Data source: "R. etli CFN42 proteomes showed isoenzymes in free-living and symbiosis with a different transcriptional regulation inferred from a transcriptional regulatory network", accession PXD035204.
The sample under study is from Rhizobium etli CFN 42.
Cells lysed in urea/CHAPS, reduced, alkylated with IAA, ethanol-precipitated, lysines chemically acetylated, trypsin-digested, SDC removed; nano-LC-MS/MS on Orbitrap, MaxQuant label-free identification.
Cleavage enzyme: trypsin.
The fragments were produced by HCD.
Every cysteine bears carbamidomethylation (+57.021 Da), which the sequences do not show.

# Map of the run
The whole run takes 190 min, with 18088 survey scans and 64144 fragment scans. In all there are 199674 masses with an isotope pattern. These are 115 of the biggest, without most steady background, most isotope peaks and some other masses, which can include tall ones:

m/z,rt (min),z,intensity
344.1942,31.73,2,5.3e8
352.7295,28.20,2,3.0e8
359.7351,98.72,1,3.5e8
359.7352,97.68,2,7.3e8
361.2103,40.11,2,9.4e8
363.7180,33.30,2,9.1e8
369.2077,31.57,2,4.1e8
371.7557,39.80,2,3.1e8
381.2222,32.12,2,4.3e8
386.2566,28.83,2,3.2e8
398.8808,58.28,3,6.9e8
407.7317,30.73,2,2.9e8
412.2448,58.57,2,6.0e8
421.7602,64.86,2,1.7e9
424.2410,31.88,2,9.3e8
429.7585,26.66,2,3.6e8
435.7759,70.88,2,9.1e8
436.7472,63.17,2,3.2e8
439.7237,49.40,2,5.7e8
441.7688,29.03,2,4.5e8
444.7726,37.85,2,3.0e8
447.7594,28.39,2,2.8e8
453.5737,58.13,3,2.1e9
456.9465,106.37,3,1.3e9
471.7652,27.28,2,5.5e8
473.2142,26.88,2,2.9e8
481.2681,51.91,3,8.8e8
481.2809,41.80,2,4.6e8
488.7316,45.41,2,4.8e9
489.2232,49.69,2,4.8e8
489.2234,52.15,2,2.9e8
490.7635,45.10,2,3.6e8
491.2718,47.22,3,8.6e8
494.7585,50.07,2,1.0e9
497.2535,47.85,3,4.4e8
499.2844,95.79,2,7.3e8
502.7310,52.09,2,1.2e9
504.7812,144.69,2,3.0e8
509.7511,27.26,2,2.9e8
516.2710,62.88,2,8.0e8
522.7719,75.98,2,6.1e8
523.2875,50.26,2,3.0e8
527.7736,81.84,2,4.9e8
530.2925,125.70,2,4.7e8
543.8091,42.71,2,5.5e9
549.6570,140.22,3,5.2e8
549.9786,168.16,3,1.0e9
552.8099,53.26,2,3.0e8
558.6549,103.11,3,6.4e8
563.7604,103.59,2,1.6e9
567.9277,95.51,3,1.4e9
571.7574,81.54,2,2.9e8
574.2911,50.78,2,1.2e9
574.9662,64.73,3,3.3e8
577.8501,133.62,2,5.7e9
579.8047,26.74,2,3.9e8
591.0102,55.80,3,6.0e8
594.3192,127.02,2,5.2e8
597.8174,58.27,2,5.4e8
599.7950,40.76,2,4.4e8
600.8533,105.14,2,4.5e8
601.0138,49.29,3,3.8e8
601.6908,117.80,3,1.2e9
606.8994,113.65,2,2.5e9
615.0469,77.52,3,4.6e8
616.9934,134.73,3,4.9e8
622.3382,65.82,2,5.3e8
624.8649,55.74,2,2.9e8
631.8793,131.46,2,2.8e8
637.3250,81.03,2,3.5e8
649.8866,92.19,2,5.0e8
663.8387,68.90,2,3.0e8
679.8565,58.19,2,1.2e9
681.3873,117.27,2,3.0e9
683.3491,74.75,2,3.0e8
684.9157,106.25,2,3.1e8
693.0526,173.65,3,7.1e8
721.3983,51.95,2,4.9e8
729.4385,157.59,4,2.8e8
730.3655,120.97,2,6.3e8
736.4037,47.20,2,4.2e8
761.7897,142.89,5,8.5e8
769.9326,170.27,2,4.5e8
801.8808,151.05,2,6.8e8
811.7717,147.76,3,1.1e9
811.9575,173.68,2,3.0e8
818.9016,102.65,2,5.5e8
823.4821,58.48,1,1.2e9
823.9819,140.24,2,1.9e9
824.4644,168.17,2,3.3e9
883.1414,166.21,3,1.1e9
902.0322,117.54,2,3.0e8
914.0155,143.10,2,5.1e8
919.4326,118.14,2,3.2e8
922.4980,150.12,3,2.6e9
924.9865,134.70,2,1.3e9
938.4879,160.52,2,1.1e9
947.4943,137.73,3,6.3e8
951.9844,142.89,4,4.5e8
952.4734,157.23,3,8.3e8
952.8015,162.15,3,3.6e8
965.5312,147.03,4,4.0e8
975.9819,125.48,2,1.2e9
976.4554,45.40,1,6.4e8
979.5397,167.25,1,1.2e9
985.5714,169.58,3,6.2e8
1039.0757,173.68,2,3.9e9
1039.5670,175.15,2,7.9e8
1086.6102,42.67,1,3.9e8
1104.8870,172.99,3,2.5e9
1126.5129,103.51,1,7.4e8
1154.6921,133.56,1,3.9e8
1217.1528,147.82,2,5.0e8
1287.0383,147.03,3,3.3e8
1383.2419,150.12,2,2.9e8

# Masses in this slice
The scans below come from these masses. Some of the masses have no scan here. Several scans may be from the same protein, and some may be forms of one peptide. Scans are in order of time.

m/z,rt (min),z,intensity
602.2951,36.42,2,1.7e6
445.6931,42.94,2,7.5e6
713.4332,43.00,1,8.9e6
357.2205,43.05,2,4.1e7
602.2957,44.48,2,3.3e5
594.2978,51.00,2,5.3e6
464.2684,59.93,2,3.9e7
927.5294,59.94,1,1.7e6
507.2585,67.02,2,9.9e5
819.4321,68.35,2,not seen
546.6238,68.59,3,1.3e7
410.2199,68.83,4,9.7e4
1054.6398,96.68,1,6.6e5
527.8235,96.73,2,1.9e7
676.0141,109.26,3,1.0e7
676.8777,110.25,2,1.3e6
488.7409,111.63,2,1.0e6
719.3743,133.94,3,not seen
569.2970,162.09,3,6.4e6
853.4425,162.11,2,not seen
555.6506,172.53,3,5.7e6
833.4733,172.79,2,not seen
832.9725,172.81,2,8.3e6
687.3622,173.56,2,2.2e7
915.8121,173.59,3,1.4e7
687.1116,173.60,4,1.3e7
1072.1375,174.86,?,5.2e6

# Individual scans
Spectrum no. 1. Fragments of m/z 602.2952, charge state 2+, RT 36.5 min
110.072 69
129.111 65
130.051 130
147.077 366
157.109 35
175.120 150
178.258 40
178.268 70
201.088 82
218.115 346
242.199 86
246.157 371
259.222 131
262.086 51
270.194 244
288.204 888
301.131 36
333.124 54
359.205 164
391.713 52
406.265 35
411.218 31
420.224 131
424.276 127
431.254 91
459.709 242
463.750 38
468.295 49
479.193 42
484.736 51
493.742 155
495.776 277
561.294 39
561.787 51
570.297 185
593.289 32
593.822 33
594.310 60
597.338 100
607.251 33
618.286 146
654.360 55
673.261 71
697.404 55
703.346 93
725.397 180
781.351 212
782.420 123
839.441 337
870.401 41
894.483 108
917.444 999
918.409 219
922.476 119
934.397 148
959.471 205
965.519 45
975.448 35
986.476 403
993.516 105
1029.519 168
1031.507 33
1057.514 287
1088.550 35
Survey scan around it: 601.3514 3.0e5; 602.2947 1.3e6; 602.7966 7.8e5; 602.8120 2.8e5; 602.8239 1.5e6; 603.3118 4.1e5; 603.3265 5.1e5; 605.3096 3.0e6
Call: RIPTEGAGGM(ox)AQ
Match confidence: 99%
Protein: Hypothetical conserved protein (RHE_PD00247, Q8KLD5)
Fragment ions: 147.077 y(1), 218.115 y(2), 479.193 y(5), 607.251 y(7), 934.397 y(10), 270.194 b(2), 468.295 b(4), 597.338 b(5), 654.360 b(6), 725.397 b(7), 782.420 b(8), 391.713 b(8)++, 839.441 b(9), 420.224 b(9)++, 986.476 b(10), 493.742 b(10)++, 1057.514 b(11), 130.051 y(1)-NH3, 201.088 y(2)-NH3, 870.401 y(10)-CH4SO, 411.218 b(9)-H2O++, 922.476 b(10)-CH4SO, 484.736 b(10)-H2O++, 993.516 b(11)-CH4SO, 242.199 a(2), 697.404 a(7), 1029.519 a(11), 570.297 precursor-CH4SO++, 593.289 precursor-H2O++, 262.086 int. GGM(ox), 333.124 int. AGGM(ox)

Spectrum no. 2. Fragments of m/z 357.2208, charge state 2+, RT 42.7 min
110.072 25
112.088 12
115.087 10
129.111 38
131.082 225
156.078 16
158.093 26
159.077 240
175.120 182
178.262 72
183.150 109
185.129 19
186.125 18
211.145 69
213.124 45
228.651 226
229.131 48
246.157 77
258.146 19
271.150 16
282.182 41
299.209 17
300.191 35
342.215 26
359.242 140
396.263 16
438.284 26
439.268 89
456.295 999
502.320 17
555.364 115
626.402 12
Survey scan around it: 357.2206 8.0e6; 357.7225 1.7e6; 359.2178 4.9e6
Call: SAVPLAR
Match confidence: 99%
Protein: 4-hydroxy-2-oxoglutarate aldolase/2-dehydro-3-deoxyphosphogluconate aldolase protein (eda, Q2K446)
Fragment ions: 175.120 y(1), 246.157 y(2), 359.242 y(3), 456.295 y(4), 228.651 y(4)++, 555.364 y(5), 626.402 y(6), 159.077 b(2), 258.146 b(3), 158.093 y(1)-NH3, 229.131 y(2)-NH3, 342.215 y(3)-NH3, 438.284 y(4)-H2O, 439.268 y(4)-NH3, 131.082 a(2), 183.150 int. PL-CO, 185.129 int. LA, 211.145 int. PL, 282.182 int. PLA, 112.088 imm R-NH3

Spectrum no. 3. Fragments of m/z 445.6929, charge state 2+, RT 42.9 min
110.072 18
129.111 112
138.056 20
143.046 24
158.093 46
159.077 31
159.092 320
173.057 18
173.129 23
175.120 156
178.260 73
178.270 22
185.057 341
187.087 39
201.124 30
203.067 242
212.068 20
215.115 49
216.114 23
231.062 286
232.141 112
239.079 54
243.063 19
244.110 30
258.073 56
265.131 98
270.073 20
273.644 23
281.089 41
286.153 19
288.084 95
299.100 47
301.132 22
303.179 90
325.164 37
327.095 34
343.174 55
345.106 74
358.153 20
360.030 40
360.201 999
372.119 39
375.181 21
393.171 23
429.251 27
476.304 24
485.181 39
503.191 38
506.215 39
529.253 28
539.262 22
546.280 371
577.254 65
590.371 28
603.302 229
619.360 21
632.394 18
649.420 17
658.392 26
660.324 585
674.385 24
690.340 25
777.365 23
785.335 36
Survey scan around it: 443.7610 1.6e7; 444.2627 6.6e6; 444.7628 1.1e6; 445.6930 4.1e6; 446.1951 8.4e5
Call: DDGGWGAGR
Match confidence: 99%
Protein: Hypothetical conserved protein (RHE_PD00247, Q8KLD5)
Fragment ions: 175.120 y(1), 232.141 y(2), 303.179 y(3), 360.201 y(4), 546.280 y(5), 273.644 y(5)++, 603.302 y(6), 660.324 y(7), 231.062 b(2), 288.084 b(3), 345.106 b(4), 158.093 y(1)-NH3, 215.115 y(2)-NH3, 286.153 y(3)-NH3, 343.174 y(4)-NH3, 529.253 y(5)-NH3, 265.131 y(5)-NH3++, 270.073 b(3)-H2O, 327.095 b(4)-H2O, 203.067 a(2), 173.057 int. DG, 216.114 int. GW-CO, 244.110 int. GW, 301.132 int. GGW, 358.153 int. GGWG, 159.092 imm W

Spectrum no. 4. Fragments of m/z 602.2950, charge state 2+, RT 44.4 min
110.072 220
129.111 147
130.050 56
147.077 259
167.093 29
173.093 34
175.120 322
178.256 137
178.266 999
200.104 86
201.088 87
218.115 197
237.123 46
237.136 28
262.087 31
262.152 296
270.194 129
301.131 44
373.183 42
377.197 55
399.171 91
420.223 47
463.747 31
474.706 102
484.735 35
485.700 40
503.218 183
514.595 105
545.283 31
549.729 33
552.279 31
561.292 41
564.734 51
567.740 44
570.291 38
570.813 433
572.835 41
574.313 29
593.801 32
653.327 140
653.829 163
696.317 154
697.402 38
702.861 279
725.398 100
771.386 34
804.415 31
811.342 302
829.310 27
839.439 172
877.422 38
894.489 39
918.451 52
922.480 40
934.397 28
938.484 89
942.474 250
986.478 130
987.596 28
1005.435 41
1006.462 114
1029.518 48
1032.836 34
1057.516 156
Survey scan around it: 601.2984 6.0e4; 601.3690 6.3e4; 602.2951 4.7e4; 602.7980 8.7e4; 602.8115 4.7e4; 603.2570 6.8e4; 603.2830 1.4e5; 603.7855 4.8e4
Same precursor as scan 1, but 8 min later. Recurring here: that scan's b(7), b(9), b(9)++, b(10), b(11), y(1), y(2) and y(10).
Call: RIPTEGAGGM(ox)AQ
Match confidence: 90%
Protein: Hypothetical conserved protein (RHE_PD00247, Q8KLD5)
Fragment ions: 147.077 y(1), 218.115 y(2), 934.397 y(10), 270.194 b(2), 725.398 b(7), 839.439 b(9), 420.223 b(9)++, 986.478 b(10), 1057.516 b(11), 130.050 y(1)-NH3, 200.104 y(2)-H2O, 201.088 y(2)-NH3, 922.480 b(10)-CH4SO, 484.735 b(10)-H2O++, 697.402 a(7), 1029.518 a(11)
Probable second peptide in the scan: AEGHDGFDAMR, charge 2, m/z 603.26; its peaks: 175.120 y(1), 377.197 y(3), 696.317 y(6), 811.342 y(7), 829.310 b(8)

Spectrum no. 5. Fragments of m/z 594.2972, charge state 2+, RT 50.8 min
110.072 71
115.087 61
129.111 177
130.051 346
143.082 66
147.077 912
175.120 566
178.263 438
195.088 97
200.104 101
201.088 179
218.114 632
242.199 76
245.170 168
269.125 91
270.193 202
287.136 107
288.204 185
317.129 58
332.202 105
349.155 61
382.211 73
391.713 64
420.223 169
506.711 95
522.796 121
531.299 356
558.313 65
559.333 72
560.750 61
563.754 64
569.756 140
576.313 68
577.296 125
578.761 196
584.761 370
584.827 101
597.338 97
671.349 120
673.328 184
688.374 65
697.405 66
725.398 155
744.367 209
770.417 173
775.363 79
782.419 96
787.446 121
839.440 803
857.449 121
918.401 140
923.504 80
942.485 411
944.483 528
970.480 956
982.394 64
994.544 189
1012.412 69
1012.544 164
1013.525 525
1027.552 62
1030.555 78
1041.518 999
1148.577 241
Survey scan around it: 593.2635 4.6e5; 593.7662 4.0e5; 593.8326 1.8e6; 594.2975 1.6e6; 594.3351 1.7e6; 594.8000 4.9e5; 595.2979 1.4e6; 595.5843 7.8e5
Compared with scan 4, the neutral mass is about 16.00 Da lighter. The peaks in common include that scan's b(2), b(7), b(9), b(9)++, y(1) and y(2). Moved by the same mass: scan 4's b(10) to 970.480, b(11) to 1041.518, y(10) to 918.401.
Call: RIPTEGAGGMAQ
Match confidence: 99%
Protein: Hypothetical conserved protein (RHE_PD00247, Q8KLD5)
Fragment ions: 147.077 y(1), 218.114 y(2), 349.155 y(3), 918.401 y(10), 270.193 b(2), 597.338 b(5), 725.398 b(7), 782.419 b(8), 391.713 b(8)++, 839.440 b(9), 420.223 b(9)++, 970.480 b(10), 1041.518 b(11), 130.051 y(1)-NH3, 201.088 y(2)-NH3, 242.199 a(2), 697.405 a(7), 942.485 a(10), 1013.525 a(11), 317.129 int. AGGM
Probable second peptide in the scan: AAGSIVEEVRR, charge 2, m/z 593.83; its peaks: 143.082 b(2), 175.120 y(1), 200.104 b(3), 287.136 b(4), 559.333 y(4), 688.374 y(5), 787.446 y(6), 1012.544 b(10)

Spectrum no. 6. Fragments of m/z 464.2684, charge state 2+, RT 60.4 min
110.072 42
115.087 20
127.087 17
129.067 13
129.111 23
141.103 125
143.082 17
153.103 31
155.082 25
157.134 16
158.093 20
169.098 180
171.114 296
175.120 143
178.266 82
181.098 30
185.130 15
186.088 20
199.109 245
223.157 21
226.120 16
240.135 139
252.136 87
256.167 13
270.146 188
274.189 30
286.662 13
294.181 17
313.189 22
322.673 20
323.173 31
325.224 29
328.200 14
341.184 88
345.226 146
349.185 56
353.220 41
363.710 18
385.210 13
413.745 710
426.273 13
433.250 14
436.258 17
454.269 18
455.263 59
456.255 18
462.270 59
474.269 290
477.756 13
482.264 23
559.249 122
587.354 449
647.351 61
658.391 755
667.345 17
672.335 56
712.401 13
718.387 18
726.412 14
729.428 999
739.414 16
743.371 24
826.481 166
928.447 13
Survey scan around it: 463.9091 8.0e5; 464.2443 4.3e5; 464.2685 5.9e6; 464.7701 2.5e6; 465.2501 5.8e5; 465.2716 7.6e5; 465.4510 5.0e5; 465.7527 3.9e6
Call: TPAALEAVR
Match confidence: 99%
Protein: 4-hydroxy-2-oxoglutarate aldolase/2-dehydro-3-deoxyphosphogluconate aldolase protein (eda, Q2K446)
Fragment ions: 175.120 y(1), 274.189 y(2), 345.226 y(3), 474.269 y(4), 587.354 y(5), 294.181 y(5)++, 658.391 y(6), 729.428 y(7), 826.481 y(8), 413.745 y(8)++, 199.109 b(2), 270.146 b(3), 341.184 b(4), 454.269 b(5), 158.093 y(1)-NH3, 328.200 y(3)-NH3, 456.255 y(4)-H2O, 712.401 y(7)-NH3, 181.098 b(2)-H2O, 252.136 b(3)-H2O, 323.173 b(4)-H2O, 436.258 b(5)-H2O, 171.114 a(2), 313.189 a(4), 426.273 a(5), 455.263 precursor-H2O++, 115.087 int. AA-CO, 141.103 int. PA-CO, 143.082 int. AA, 157.134 int. AL-CO, 169.098 int. PA, 185.130 int. AL, 240.135 int. PAA, 256.167 int. AAL, 353.220 int. PAAL, 385.210 int. AALE, 482.264 int. PAALE

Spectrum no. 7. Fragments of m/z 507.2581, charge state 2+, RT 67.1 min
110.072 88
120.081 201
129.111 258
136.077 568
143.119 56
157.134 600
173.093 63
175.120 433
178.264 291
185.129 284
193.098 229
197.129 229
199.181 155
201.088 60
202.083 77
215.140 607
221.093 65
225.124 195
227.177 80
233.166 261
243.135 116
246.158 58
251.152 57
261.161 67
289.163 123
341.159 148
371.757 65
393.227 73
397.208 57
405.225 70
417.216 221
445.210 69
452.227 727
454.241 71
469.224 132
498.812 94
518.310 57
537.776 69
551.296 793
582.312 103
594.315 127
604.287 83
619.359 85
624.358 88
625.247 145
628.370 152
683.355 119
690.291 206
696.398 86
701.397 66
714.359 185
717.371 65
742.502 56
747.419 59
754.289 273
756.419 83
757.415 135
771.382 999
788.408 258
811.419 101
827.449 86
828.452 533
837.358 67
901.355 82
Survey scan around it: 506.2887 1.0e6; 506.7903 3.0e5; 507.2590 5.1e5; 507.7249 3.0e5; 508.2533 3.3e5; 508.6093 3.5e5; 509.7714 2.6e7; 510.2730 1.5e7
Call: ELGYVYNR
Match confidence: 99%
Protein: Probable transcriptional regulator protein, LacI family (RHE_CH01719, Q2K9H2)
Fragment ions: 175.120 y(1), 289.163 y(2), 452.227 y(3), 551.296 y(4), 714.359 y(5), 771.382 y(6), 243.135 b(2), 225.124 b(2)-H2O, 445.210 b(4)-H2O, 215.140 a(2), 136.077 imm Y

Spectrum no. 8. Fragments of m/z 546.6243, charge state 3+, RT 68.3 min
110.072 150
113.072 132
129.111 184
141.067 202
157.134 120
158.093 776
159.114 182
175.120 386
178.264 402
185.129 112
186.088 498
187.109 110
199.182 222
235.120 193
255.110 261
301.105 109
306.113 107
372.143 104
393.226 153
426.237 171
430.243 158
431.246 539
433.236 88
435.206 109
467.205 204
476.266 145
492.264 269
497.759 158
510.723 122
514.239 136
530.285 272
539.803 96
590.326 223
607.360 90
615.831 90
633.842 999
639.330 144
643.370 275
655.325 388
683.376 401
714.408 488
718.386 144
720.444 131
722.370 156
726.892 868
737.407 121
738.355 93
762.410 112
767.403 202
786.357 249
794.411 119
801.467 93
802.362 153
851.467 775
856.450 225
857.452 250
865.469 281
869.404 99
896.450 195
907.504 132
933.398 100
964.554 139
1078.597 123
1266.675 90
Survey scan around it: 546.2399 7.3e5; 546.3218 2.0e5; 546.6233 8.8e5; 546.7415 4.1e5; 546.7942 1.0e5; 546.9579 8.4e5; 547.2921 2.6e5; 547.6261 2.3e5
Call: NASVSTNIHALHAFR
Match confidence: 99%
Protein: Hypothetical conserved protein (RHE_PD00247, Q8KLD5)
Fragment ions: 175.120 y(1), 393.226 y(3), 530.285 y(4), 643.370 y(5), 714.408 y(6), 851.467 y(7), 426.237 y(7)++, 964.554 y(8), 1078.597 y(9), 539.803 y(9)++, 590.326 y(10)++, 1266.675 y(11), 633.842 y(11)++, 683.376 y(12)++, 726.892 y(13)++, 762.410 y(14)++, 186.088 b(2), 255.110 b(3)-H2O, 158.093 a(2), 157.134 int. AL-CO, 159.114 int. SV-CO, 185.129 int. AL, 187.109 int. SV, 110.072 imm H
Probable second peptide in the scan: ASM(ox)MYGLM(ox)R, charge 2, m/z 546.24; its peaks: 306.113 b(3), 492.264 y(4), 655.325 y(5), 933.398 y(7)

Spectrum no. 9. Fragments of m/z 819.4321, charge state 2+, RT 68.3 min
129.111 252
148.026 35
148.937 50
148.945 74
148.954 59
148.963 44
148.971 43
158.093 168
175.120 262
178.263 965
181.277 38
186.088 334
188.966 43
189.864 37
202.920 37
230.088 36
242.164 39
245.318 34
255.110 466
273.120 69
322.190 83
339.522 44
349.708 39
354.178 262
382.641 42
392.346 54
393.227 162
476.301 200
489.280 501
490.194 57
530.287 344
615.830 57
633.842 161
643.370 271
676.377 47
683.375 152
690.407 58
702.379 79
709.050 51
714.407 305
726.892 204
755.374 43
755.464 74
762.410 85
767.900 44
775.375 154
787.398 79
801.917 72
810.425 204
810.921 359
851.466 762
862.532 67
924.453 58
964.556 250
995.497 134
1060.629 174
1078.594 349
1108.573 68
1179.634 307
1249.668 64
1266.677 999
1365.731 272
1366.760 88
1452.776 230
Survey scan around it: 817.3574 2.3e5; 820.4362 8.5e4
Same neutral mass as scan 8, at another charge and at about the same time. The peaks in common include that scan's y(7), y(8), y(9), y(11), y(11)++, y(12)++, y(13)++ and y(14)++.
Call: NASVSTNIHALHAFR
Match confidence: 99%
Protein: Hypothetical conserved protein (RHE_PD00247, Q8KLD5)
Fragment ions: 175.120 y(1), 322.190 y(2), 393.227 y(3), 530.287 y(4), 643.370 y(5), 714.407 y(6), 851.466 y(7), 964.556 y(8), 1078.594 y(9), 1179.634 y(10), 1266.677 y(11), 633.842 y(11)++, 683.375 y(12)++, 1452.776 y(13), 726.892 y(13)++, 762.410 y(14)++, 186.088 b(2), 273.120 b(3), 787.398 b(8), 924.453 b(9), 995.497 b(10), 1108.573 b(11), 255.110 b(3)-H2O, 354.178 b(4)-H2O, 158.093 a(2), 810.425 precursor-H2O++, 810.921 precursor-NH3++

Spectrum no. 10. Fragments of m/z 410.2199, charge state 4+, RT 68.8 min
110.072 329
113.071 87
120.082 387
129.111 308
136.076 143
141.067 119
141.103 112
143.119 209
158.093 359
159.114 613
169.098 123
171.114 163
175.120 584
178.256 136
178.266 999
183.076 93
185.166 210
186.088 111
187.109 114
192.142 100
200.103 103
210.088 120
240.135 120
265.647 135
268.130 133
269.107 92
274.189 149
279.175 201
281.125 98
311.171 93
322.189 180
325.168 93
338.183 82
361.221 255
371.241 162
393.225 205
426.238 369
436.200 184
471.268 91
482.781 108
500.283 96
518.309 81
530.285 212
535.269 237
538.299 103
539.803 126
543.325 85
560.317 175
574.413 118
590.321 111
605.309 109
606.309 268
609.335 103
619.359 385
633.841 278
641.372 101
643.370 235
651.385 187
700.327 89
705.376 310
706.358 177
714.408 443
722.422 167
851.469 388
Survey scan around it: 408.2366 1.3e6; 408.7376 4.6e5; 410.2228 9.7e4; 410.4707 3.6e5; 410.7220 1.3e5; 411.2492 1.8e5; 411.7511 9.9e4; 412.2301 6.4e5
The same neutral mass as scan 8, in a different charge state. Recurring here: that scan's y(4), y(5), y(6), y(7), y(7)++, y(9)++, y(10)++ and y(11)++.
Call: NASVSTNIHALHAFR
Match confidence: 99%
Protein: Hypothetical conserved protein (RHE_PD00247, Q8KLD5)
Fragment ions: 175.120 y(1), 322.189 y(2), 393.225 y(3), 530.285 y(4), 265.647 y(4)++, 643.370 y(5), 714.408 y(6), 851.469 y(7), 426.238 y(7)++, 482.781 y(8)++, 539.803 y(9)++, 590.321 y(10)++, 633.841 y(11)++, 186.088 b(2), 158.093 a(2), 110.072 imm H, 120.082 imm F

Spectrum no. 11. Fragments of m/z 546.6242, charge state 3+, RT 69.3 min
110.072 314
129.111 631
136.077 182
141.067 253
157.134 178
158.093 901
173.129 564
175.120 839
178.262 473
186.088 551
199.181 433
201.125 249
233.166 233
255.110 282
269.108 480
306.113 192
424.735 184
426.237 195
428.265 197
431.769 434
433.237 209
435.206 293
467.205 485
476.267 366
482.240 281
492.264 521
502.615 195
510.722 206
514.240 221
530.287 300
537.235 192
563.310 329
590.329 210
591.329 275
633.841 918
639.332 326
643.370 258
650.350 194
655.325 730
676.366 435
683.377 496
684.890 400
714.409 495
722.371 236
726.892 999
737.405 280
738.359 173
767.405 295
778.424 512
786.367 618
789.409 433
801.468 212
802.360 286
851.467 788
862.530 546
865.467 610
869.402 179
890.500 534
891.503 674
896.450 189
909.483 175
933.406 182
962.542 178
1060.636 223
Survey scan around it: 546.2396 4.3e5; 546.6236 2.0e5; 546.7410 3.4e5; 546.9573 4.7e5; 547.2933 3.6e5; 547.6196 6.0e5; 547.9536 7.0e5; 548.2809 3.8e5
The same neutral mass as scan 10, at another charge. Recurring here: scan 10's y(1), y(4), y(5), y(6), y(7), y(7)++, y(10)++ and y(11)++.
Call: NASVSTNIHALHAFR
Match confidence: 99%
Protein: Hypothetical conserved protein (RHE_PD00247, Q8KLD5)
Fragment ions: 175.120 y(1), 530.287 y(4), 643.370 y(5), 714.409 y(6), 851.467 y(7), 426.237 y(7)++, 590.329 y(10)++, 633.841 y(11)++, 683.377 y(12)++, 726.892 y(13)++, 186.088 b(2), 255.110 b(3)-H2O, 158.093 a(2), 110.072 imm H

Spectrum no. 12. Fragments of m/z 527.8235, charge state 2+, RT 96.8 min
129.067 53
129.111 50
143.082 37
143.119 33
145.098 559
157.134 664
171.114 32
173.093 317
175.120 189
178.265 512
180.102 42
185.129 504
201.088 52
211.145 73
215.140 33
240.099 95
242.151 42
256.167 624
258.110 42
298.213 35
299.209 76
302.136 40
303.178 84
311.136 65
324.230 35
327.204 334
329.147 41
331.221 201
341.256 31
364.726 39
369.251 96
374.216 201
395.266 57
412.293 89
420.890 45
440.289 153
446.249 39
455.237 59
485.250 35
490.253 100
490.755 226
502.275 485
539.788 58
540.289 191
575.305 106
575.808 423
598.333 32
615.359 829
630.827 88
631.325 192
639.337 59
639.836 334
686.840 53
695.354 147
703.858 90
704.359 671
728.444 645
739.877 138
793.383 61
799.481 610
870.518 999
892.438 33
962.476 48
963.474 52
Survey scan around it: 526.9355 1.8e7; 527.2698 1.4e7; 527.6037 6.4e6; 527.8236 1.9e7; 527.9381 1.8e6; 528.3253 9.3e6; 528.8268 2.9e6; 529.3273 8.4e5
Call: ALAALLQAQR
Match confidence: 99%
Protein: Hypothetical conserved protein (RHE_PD00247, Q8KLD5)
Fragment ions: 175.120 y(1), 303.178 y(2), 374.216 y(3), 502.275 y(4), 615.359 y(5), 728.444 y(6), 364.726 y(6)++, 799.481 y(7), 870.518 y(8), 185.129 b(2), 256.167 b(3), 327.204 b(4), 440.289 b(5), 485.250 y(4)-NH3, 598.333 y(5)-NH3, 157.134 a(2), 299.209 a(4), 412.293 a(5), 143.082 int. AA, 242.151 int. LQ, 298.213 int. ALL, 369.251 int. LAAL

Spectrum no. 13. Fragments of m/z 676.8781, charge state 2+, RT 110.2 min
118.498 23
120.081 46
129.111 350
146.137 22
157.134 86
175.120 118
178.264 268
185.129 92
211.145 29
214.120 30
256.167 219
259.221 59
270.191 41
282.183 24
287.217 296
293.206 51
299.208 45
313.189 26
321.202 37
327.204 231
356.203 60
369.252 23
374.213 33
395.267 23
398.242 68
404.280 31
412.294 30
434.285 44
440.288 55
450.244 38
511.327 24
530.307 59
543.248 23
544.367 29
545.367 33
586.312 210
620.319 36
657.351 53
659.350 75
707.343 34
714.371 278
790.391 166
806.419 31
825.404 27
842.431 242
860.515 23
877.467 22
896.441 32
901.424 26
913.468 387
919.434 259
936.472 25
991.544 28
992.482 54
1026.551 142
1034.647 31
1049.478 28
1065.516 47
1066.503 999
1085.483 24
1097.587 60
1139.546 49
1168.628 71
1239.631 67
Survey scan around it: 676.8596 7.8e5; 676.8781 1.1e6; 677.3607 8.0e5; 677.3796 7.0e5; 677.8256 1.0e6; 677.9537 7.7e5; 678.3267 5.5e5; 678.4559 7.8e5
Call: AIAALAQGAPQWR
Match confidence: 99%
Protein: Hypothetical conserved protein (RHE_PD00247, Q8KLD5)
Fragment ions: 175.120 y(1), 586.312 y(4), 657.351 y(5), 714.371 y(6), 842.431 y(7), 913.468 y(8), 1026.551 y(9), 1097.587 y(10), 1168.628 y(11), 185.129 b(2), 256.167 b(3), 327.204 b(4), 440.288 b(5), 511.327 b(6), 825.404 y(7)-NH3, 896.441 y(8)-NH3, 157.134 a(2), 299.208 a(4), 412.294 a(5), 313.189 int. LAQ, 369.252 int. IAAL

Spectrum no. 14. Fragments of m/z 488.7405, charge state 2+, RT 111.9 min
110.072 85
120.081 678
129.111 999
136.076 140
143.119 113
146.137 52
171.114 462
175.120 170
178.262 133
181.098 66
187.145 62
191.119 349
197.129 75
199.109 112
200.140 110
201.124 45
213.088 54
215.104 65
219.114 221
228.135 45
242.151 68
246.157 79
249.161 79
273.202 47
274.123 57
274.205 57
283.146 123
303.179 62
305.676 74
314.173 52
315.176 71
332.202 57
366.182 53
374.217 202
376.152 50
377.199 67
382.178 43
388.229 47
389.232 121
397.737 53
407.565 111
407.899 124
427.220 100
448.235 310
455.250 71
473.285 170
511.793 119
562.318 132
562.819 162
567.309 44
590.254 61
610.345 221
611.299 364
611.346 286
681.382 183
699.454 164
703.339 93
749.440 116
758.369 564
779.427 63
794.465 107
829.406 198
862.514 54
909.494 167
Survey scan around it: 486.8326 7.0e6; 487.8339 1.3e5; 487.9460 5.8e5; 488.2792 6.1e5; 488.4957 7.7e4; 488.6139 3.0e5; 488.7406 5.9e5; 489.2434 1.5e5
Call: FAFYAMAR
Match confidence: 99%
Protein: Fucose dissimilation pathway protein (fucUch2, Q2KCX2)
Fragment ions: 175.120 y(1), 246.157 y(2), 377.199 y(3), 448.235 y(4), 611.299 y(5), 758.369 y(6), 829.406 y(7), 219.114 b(2), 366.182 b(3), 191.119 a(2), 274.123 int. AMA, 382.178 int. AFY, 120.081 imm F, 136.076 imm Y
Probable second peptide in the scan: LGAPTLDLAHVAAGR, charge 3, m/z 487.95; its peaks: 171.114 b(2), 242.151 b(3), 303.179 y(3), 374.217 y(4), 473.285 y(5), 610.345 y(6), 681.382 y(7), 794.465 y(8), 909.494 y(9)

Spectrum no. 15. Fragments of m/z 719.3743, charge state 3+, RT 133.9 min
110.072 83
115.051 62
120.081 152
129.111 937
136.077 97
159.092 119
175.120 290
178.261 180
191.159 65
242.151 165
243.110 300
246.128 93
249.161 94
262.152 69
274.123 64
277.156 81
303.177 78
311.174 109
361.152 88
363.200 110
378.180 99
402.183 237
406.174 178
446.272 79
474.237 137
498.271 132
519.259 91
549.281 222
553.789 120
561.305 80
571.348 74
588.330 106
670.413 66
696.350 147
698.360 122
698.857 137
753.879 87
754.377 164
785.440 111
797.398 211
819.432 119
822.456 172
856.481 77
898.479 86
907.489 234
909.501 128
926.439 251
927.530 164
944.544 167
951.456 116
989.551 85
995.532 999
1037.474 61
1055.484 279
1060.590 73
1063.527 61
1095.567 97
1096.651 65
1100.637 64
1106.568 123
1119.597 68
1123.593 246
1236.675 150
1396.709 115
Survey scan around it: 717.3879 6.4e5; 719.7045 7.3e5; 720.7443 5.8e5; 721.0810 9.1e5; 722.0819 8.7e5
Call: GGQYILQCIQPSLHDISAR
Match confidence: 99%
Protein: Hypothetical conserved protein (RHE_PD00246, Q8KLD4)
Fragment ions: 175.120 y(1), 446.272 y(4), 561.305 y(5), 698.360 y(6), 898.479 y(8), 995.532 y(9), 498.271 y(9)++, 1123.593 y(10), 1236.675 y(11), 1396.709 y(12), 698.857 y(12)++, 819.432 y(14)++, 115.051 b(2), 243.110 b(3), 406.174 b(4), 519.259 b(5), 1106.568 y(10)-NH3, 553.789 y(10)-NH3++, 753.879 y(13)-H2O++, 754.377 y(13)-NH3++, 378.180 a(4), 402.183 int. LQC, 110.072 imm H, 136.077 imm Y

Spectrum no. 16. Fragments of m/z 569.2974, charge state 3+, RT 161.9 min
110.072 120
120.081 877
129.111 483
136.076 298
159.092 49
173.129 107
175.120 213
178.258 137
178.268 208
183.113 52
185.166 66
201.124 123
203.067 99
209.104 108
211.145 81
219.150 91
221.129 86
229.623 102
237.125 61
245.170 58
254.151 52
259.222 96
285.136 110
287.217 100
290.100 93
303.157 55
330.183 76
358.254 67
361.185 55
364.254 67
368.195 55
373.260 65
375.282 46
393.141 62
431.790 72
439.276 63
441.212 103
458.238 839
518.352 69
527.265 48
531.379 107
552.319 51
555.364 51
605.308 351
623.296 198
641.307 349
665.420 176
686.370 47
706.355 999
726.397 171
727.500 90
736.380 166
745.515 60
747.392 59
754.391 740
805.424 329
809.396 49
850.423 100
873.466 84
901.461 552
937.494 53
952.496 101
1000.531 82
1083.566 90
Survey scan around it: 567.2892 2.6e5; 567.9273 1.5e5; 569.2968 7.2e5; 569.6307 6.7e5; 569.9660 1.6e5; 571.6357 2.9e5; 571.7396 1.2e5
Call: HFEIGGLFVTFPGER
Match confidence: 99%
Protein: Hypothetical conserved protein (RHE_PD00247, Q8KLD5)
Fragment ions: 175.120 y(1), 361.185 y(3), 458.238 y(4), 229.623 y(4)++, 605.308 y(5), 303.157 y(5)++, 706.355 y(6), 805.424 y(7), 952.496 y(8), 285.136 b(2), 527.265 b(4), 641.307 b(6), 754.391 b(7), 901.461 b(8), 1000.531 b(9), 441.212 y(4)-NH3, 623.296 b(6)-H2O, 736.380 b(7)-H2O, 1083.566 b(10)-H2O, 726.397 a(7), 873.466 a(8), 173.129 int. VT-CO, 183.113 int. VT-H2O, 201.124 int. VT, 110.072 imm H, 120.081 imm F

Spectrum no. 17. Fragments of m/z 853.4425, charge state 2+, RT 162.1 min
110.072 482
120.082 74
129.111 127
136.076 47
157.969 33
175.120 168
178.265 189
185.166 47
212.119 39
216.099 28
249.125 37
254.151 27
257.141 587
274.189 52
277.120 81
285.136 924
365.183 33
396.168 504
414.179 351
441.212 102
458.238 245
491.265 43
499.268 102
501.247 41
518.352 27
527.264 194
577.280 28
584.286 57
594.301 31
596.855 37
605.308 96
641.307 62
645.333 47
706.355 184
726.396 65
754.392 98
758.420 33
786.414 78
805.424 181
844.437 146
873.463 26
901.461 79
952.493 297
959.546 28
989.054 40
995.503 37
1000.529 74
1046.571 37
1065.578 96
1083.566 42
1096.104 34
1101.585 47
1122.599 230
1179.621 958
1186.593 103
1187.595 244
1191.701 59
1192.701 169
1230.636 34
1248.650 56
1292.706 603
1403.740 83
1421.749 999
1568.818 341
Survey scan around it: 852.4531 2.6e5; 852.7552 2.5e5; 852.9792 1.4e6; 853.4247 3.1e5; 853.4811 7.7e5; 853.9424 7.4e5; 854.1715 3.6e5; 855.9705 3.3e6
Same neutral mass as scan 16, in a different charge state and at about the same time. Recurring here: that scan's b(8), b(9), y(1), y(4), y(5), y(6), y(7) and y(8).
Call: HFEIGGLFVTFPGER
Match confidence: 99%
Protein: Hypothetical conserved protein (RHE_PD00247, Q8KLD5)
Fragment ions: 175.120 y(1), 458.238 y(4), 605.308 y(5), 706.355 y(6), 805.424 y(7), 952.493 y(8), 1065.578 y(9), 1122.599 y(10), 1179.621 y(11), 1292.706 y(12), 1421.749 y(13), 1568.818 y(14), 285.136 b(2), 414.179 b(3), 527.264 b(4), 584.286 b(5), 641.307 b(6), 754.392 b(7), 901.461 b(8), 1000.529 b(9), 1101.585 b(10), 1248.650 b(11), 441.212 y(4)-NH3, 1403.740 y(13)-H2O, 396.168 b(3)-H2O, 1083.566 b(10)-H2O, 1230.636 b(11)-H2O, 257.141 a(2), 499.268 a(4), 726.396 a(7), 873.463 a(8), 844.437 precursor-H2O++, 249.125 int. TF, 277.120 int. FE, 110.072 imm H, 120.082 imm F

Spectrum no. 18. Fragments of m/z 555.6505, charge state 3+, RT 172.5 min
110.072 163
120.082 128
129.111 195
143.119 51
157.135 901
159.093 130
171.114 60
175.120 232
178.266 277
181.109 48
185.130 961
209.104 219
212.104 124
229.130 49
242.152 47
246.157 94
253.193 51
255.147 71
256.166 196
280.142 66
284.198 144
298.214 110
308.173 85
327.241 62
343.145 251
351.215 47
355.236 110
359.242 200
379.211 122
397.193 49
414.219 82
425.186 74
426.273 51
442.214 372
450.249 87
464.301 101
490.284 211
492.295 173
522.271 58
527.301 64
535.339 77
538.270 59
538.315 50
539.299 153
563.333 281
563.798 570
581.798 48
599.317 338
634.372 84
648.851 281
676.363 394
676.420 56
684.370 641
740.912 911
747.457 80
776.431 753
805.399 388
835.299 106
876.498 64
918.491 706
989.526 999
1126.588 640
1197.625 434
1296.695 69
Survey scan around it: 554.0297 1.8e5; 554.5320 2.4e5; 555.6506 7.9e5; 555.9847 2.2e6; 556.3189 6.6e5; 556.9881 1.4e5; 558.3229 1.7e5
Call: IALAVAHALEWMLAR
Match confidence: 99%
Protein: Hypothetical conserved protein (RHE_PD00247, Q8KLD5)
Fragment ions: 175.120 y(1), 246.157 y(2), 359.242 y(3), 490.284 y(4), 676.363 y(5), 805.399 y(6), 918.491 y(7), 989.526 y(8), 1126.588 y(9), 563.798 y(9)++, 1197.625 y(10), 599.317 y(10)++, 1296.695 y(11), 648.851 y(11)++, 684.370 y(12)++, 740.912 y(13)++, 776.431 y(14)++, 185.130 b(2), 298.214 b(3), 676.420 b(7), 747.457 b(8), 229.130 y(2)-NH3, 157.135 a(2), 143.119 int. AV-CO, 171.114 int. AV, 181.109 int. AH-CO, 209.104 int. AH, 242.152 int. AVA, 256.166 int. ALA, 280.142 int. AHA, 284.198 int. LAV, 308.173 int. VAH, 355.236 int. ALAV, 379.211 int. AVAH, 110.072 imm H, 159.093 imm W

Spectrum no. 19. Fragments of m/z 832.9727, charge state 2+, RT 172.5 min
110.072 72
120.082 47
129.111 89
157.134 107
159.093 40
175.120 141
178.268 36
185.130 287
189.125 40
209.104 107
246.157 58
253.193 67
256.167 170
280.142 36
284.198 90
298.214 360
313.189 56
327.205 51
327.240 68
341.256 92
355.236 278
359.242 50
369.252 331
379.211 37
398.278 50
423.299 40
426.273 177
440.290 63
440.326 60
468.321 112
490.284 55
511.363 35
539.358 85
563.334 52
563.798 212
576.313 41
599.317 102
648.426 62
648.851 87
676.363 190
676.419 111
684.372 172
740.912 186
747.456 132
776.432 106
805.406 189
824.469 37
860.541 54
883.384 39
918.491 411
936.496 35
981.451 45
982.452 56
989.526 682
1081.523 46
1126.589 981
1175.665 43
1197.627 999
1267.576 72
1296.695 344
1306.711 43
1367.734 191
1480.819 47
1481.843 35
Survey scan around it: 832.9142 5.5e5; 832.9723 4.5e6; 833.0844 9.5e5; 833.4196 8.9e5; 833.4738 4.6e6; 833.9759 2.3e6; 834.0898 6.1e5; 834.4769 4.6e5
The same neutral mass as scan 18, at another charge and at about the same time. Shared peaks include scan 18's y(9)++, y(10), y(10)++, y(11), y(11)++, y(12)++, y(13)++ and y(14)++.
Call: IALAVAHALEWMLAR
Match confidence: 99%
Protein: Hypothetical conserved protein (RHE_PD00247, Q8KLD5)
Fragment ions: 175.120 y(1), 246.157 y(2), 359.242 y(3), 490.284 y(4), 676.363 y(5), 805.406 y(6), 918.491 y(7), 989.526 y(8), 1126.589 y(9), 563.798 y(9)++, 1197.627 y(10), 599.317 y(10)++, 1296.695 y(11), 648.851 y(11)++, 1367.734 y(12), 684.372 y(12)++, 1480.819 y(13), 740.912 y(13)++, 776.432 y(14)++, 185.130 b(2), 298.214 b(3), 369.252 b(4), 468.321 b(5), 539.358 b(6), 676.419 b(7), 747.456 b(8), 860.541 b(9), 1175.665 b(11), 1306.711 b(12), 157.134 a(2), 341.256 a(4), 440.326 a(5), 511.363 a(6), 648.426 a(7), 209.104 int. AH, 256.167 int. ALA, 280.142 int. AHA, 284.198 int. LAV, 355.236 int. ALAV, 379.211 int. AVAH, 110.072 imm H, 159.093 imm W

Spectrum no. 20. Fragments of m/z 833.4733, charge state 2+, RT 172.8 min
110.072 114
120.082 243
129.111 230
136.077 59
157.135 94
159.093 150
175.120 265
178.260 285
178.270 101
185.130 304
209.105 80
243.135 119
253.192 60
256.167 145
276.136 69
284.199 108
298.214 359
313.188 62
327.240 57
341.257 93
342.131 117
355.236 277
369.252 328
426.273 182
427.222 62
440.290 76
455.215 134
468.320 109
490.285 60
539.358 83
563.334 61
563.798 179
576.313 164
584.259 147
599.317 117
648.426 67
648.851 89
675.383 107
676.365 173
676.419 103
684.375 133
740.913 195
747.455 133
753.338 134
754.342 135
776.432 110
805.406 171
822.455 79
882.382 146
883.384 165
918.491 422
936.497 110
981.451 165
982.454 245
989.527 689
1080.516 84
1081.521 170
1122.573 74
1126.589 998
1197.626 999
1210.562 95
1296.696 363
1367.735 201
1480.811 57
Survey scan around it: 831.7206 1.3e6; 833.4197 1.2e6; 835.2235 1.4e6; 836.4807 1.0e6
Call: IALAVAHALEWMLAR isolated at M+1
Match confidence: 99%
Protein: Hypothetical conserved protein (RHE_PD00247, Q8KLD5)
Fragment ions: 175.120 y(1), 490.285 y(4), 676.365 y(5), 805.406 y(6), 918.491 y(7), 989.527 y(8), 1126.589 y(9), 563.798 y(9)++, 1197.626 y(10), 599.317 y(10)++, 1296.696 y(11), 648.851 y(11)++, 1367.735 y(12), 684.375 y(12)++, 1480.811 y(13), 740.913 y(13)++, 776.432 y(14)++, 185.130 b(2), 298.214 b(3), 369.252 b(4), 468.320 b(5), 539.358 b(6), 676.419 b(7), 747.455 b(8), 157.135 a(2), 341.257 a(4), 648.426 a(7), 209.105 int. AH, 243.135 int. LE, 256.167 int. ALA, 284.199 int. LAV, 355.236 int. ALAV, 110.072 imm H, 159.093 imm W

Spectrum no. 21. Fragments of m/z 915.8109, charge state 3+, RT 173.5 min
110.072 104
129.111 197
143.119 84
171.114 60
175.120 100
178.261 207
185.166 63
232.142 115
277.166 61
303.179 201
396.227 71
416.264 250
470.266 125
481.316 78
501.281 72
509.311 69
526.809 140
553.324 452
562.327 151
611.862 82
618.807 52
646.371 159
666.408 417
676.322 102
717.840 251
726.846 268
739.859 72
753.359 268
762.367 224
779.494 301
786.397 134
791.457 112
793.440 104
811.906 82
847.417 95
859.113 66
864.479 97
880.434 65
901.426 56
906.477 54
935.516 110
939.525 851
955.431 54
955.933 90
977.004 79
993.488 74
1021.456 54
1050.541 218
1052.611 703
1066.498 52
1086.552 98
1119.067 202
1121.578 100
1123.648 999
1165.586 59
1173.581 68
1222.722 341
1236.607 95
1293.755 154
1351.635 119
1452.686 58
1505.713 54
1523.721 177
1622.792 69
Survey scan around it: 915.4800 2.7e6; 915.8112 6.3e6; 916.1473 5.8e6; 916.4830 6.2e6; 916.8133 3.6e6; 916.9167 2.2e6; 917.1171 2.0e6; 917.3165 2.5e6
Call: GLGPALHFAADADDTAVALCILHLAGR
Match confidence: 99%
Protein: Hypothetical conserved protein (RHE_PD00247, Q8KLD5)
Fragment ions: 175.120 y(1), 232.142 y(2), 303.179 y(3), 416.264 y(4), 553.324 y(5), 277.166 y(5)++, 666.408 y(6), 779.494 y(7), 939.525 y(8), 470.266 y(8)++, 1052.611 y(9), 526.809 y(9)++, 1123.648 y(10), 562.327 y(10)++, 1222.722 y(11), 611.862 y(11)++, 1293.755 y(12), 977.004 y(19)++, 1119.067 y(21)++, 859.113 y(25)+++, 171.114 b(2), 396.227 b(5), 509.311 b(6), 646.371 b(7), 793.440 b(8), 864.479 b(9), 935.516 b(10), 1050.541 b(11), 1121.578 b(12), 1236.607 b(13), 618.807 b(13)++, 1351.635 b(14), 676.322 b(14)++, 1452.686 b(15), 726.846 b(15)++, 1523.721 b(16), 762.367 b(16)++, 1622.792 b(17), 811.906 b(17)++, 847.417 b(18)++, 1165.586 b(23)++, 717.840 b(15)-H2O++, 1505.713 b(16)-H2O, 753.359 b(16)-H2O++, 143.119 a(2), 481.316 a(6), 110.072 imm H

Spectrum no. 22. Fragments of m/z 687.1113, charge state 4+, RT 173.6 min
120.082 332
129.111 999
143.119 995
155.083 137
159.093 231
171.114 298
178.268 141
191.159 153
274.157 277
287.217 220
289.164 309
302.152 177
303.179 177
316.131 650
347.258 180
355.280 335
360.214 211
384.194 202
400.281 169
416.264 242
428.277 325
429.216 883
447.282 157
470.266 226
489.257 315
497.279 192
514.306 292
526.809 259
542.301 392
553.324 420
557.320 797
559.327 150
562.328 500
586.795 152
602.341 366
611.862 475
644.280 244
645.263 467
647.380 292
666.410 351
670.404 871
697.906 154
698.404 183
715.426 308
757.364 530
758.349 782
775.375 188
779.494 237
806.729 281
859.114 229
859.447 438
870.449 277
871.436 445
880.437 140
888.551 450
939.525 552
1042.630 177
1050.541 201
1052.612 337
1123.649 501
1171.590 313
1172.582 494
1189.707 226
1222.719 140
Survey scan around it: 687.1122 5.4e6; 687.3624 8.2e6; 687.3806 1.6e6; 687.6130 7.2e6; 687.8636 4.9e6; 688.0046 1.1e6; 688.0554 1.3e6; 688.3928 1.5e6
The same neutral mass as scan 21, at another charge and at about the same time. Shared peaks include that scan's y(8)++, y(9), y(9)++, y(10), y(10)++, y(11), y(11)++ and y(25)+++.
Call: GLGPALHFAADADDTAVALCILHLAGR
Match confidence: 99%
Protein: Hypothetical conserved protein (RHE_PD00247, Q8KLD5)
Fragment ions: 303.179 y(3), 416.264 y(4), 553.324 y(5), 666.410 y(6), 779.494 y(7), 939.525 y(8), 470.266 y(8)++, 1052.612 y(9), 526.809 y(9)++, 1123.649 y(10), 562.328 y(10)++, 1222.719 y(11), 611.862 y(11)++, 647.380 y(12)++, 697.906 y(13)++, 859.114 y(25)+++, 171.114 b(2), 1050.541 b(11), 143.119 a(2), 120.082 imm F, 698.404 y(13)++ isotope, 859.447 y(25)+++ isotope

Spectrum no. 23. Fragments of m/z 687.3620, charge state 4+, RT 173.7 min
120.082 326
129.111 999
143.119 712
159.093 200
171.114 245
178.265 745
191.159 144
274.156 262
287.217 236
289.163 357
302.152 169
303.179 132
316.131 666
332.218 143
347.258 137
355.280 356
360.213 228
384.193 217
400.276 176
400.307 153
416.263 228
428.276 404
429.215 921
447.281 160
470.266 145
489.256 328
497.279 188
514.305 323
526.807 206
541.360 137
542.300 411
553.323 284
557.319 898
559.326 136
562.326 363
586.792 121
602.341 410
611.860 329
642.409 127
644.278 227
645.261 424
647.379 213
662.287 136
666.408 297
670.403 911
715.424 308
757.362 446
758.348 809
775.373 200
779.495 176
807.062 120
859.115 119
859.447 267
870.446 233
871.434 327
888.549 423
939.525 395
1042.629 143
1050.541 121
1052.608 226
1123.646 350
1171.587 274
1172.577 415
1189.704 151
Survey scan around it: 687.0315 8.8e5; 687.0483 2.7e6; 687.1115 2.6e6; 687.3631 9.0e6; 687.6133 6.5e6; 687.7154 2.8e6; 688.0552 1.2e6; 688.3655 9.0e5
Call: GLGPALHFAADADDTAVALCILHLAGR isolated at M+1
Match confidence: 90%
Protein: Hypothetical conserved protein (RHE_PD00247, Q8KLD5)
Fragment ions: 303.179 y(3), 416.263 y(4), 553.323 y(5), 666.408 y(6), 779.495 y(7), 939.525 y(8), 470.266 y(8)++, 1052.608 y(9), 526.807 y(9)++, 1123.646 y(10), 562.326 y(10)++, 611.860 y(11)++, 647.379 y(12)++, 859.115 y(25)+++, 171.114 b(2), 1050.541 b(11), 143.119 a(2), 120.082 imm F, 859.447 y(25)+++ isotope

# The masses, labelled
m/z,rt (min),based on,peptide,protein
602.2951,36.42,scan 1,RIPTEGAGGM(ox)AQ,Hypothetical conserved protein (Q8KLD5)
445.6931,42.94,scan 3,DDGGWGAGR,Hypothetical conserved protein (Q8KLD5)
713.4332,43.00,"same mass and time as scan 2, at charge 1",SAVPLAR,eda
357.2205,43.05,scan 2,SAVPLAR,eda
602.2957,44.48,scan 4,RIPTEGAGGM(ox)AQ,Hypothetical conserved protein (Q8KLD5)
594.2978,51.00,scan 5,RIPTEGAGGMAQ,Hypothetical conserved protein (Q8KLD5)
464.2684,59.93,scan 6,TPAALEAVR,eda
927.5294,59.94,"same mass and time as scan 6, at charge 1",TPAALEAVR,eda
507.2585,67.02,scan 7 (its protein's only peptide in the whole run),ELGYVYNR,"Probable transcriptional regulator protein, LacI family (Q2K9H2) (rests on one peptide)"
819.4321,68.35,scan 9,NASVSTNIHALHAFR,Hypothetical conserved protein (Q8KLD5)
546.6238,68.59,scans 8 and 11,NASVSTNIHALHAFR,Hypothetical conserved protein (Q8KLD5)
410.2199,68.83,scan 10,NASVSTNIHALHAFR,Hypothetical conserved protein (Q8KLD5)
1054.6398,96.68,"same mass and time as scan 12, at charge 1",ALAALLQAQR,Hypothetical conserved protein (Q8KLD5)
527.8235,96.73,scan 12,ALAALLQAQR,Hypothetical conserved protein (Q8KLD5)
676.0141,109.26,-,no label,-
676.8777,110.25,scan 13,AIAALAQGAPQWR,Hypothetical conserved protein (Q8KLD5)
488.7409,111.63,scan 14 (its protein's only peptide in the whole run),FAFYAMAR,fucUch2 (rests on one peptide)
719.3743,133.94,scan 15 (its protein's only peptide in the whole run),GGQYILQCIQPSLHDISAR,Hypothetical conserved protein (Q8KLD4) (rests on one peptide)
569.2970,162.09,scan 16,HFEIGGLFVTFPGER,Hypothetical conserved protein (Q8KLD5)
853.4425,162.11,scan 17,HFEIGGLFVTFPGER,Hypothetical conserved protein (Q8KLD5)
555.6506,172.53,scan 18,IALAVAHALEWMLAR,Hypothetical conserved protein (Q8KLD5)
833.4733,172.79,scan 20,IALAVAHALEWMLAR isolated at M+1,Hypothetical conserved protein (Q8KLD5)
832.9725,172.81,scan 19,IALAVAHALEWMLAR,Hypothetical conserved protein (Q8KLD5)
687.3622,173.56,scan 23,GLGPALHFAADADDTAVALCILHLAGR isolated at M+1,Hypothetical conserved protein (Q8KLD5)
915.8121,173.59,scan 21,GLGPALHFAADADDTAVALCILHLAGR,Hypothetical conserved protein (Q8KLD5)
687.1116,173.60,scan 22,GLGPALHFAADADDTAVALCILHLAGR,Hypothetical conserved protein (Q8KLD5)
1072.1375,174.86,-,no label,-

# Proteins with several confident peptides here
- Scans 1, 3, 4, 5, 8, 9, 10, 11, 12, 13, 16, 17, 18, 19, 20, 21, 22 and 23: 8 peptides of Hypothetical conserved protein (RHE_PD00247, Q8KLD5). These scans cover residues 285-311, 320-349, 388-400, 404-422, 451-465 and 506-517 of its 517 residues.
- Scans 2 and 6: 2 peptides of 4-hydroxy-2-oxoglutarate aldolase/2-dehydro-3-deoxyphosphogluconate aldolase protein (eda, Q2K446). These scans cover residues 28-34 and 50-58 of its 212 residues.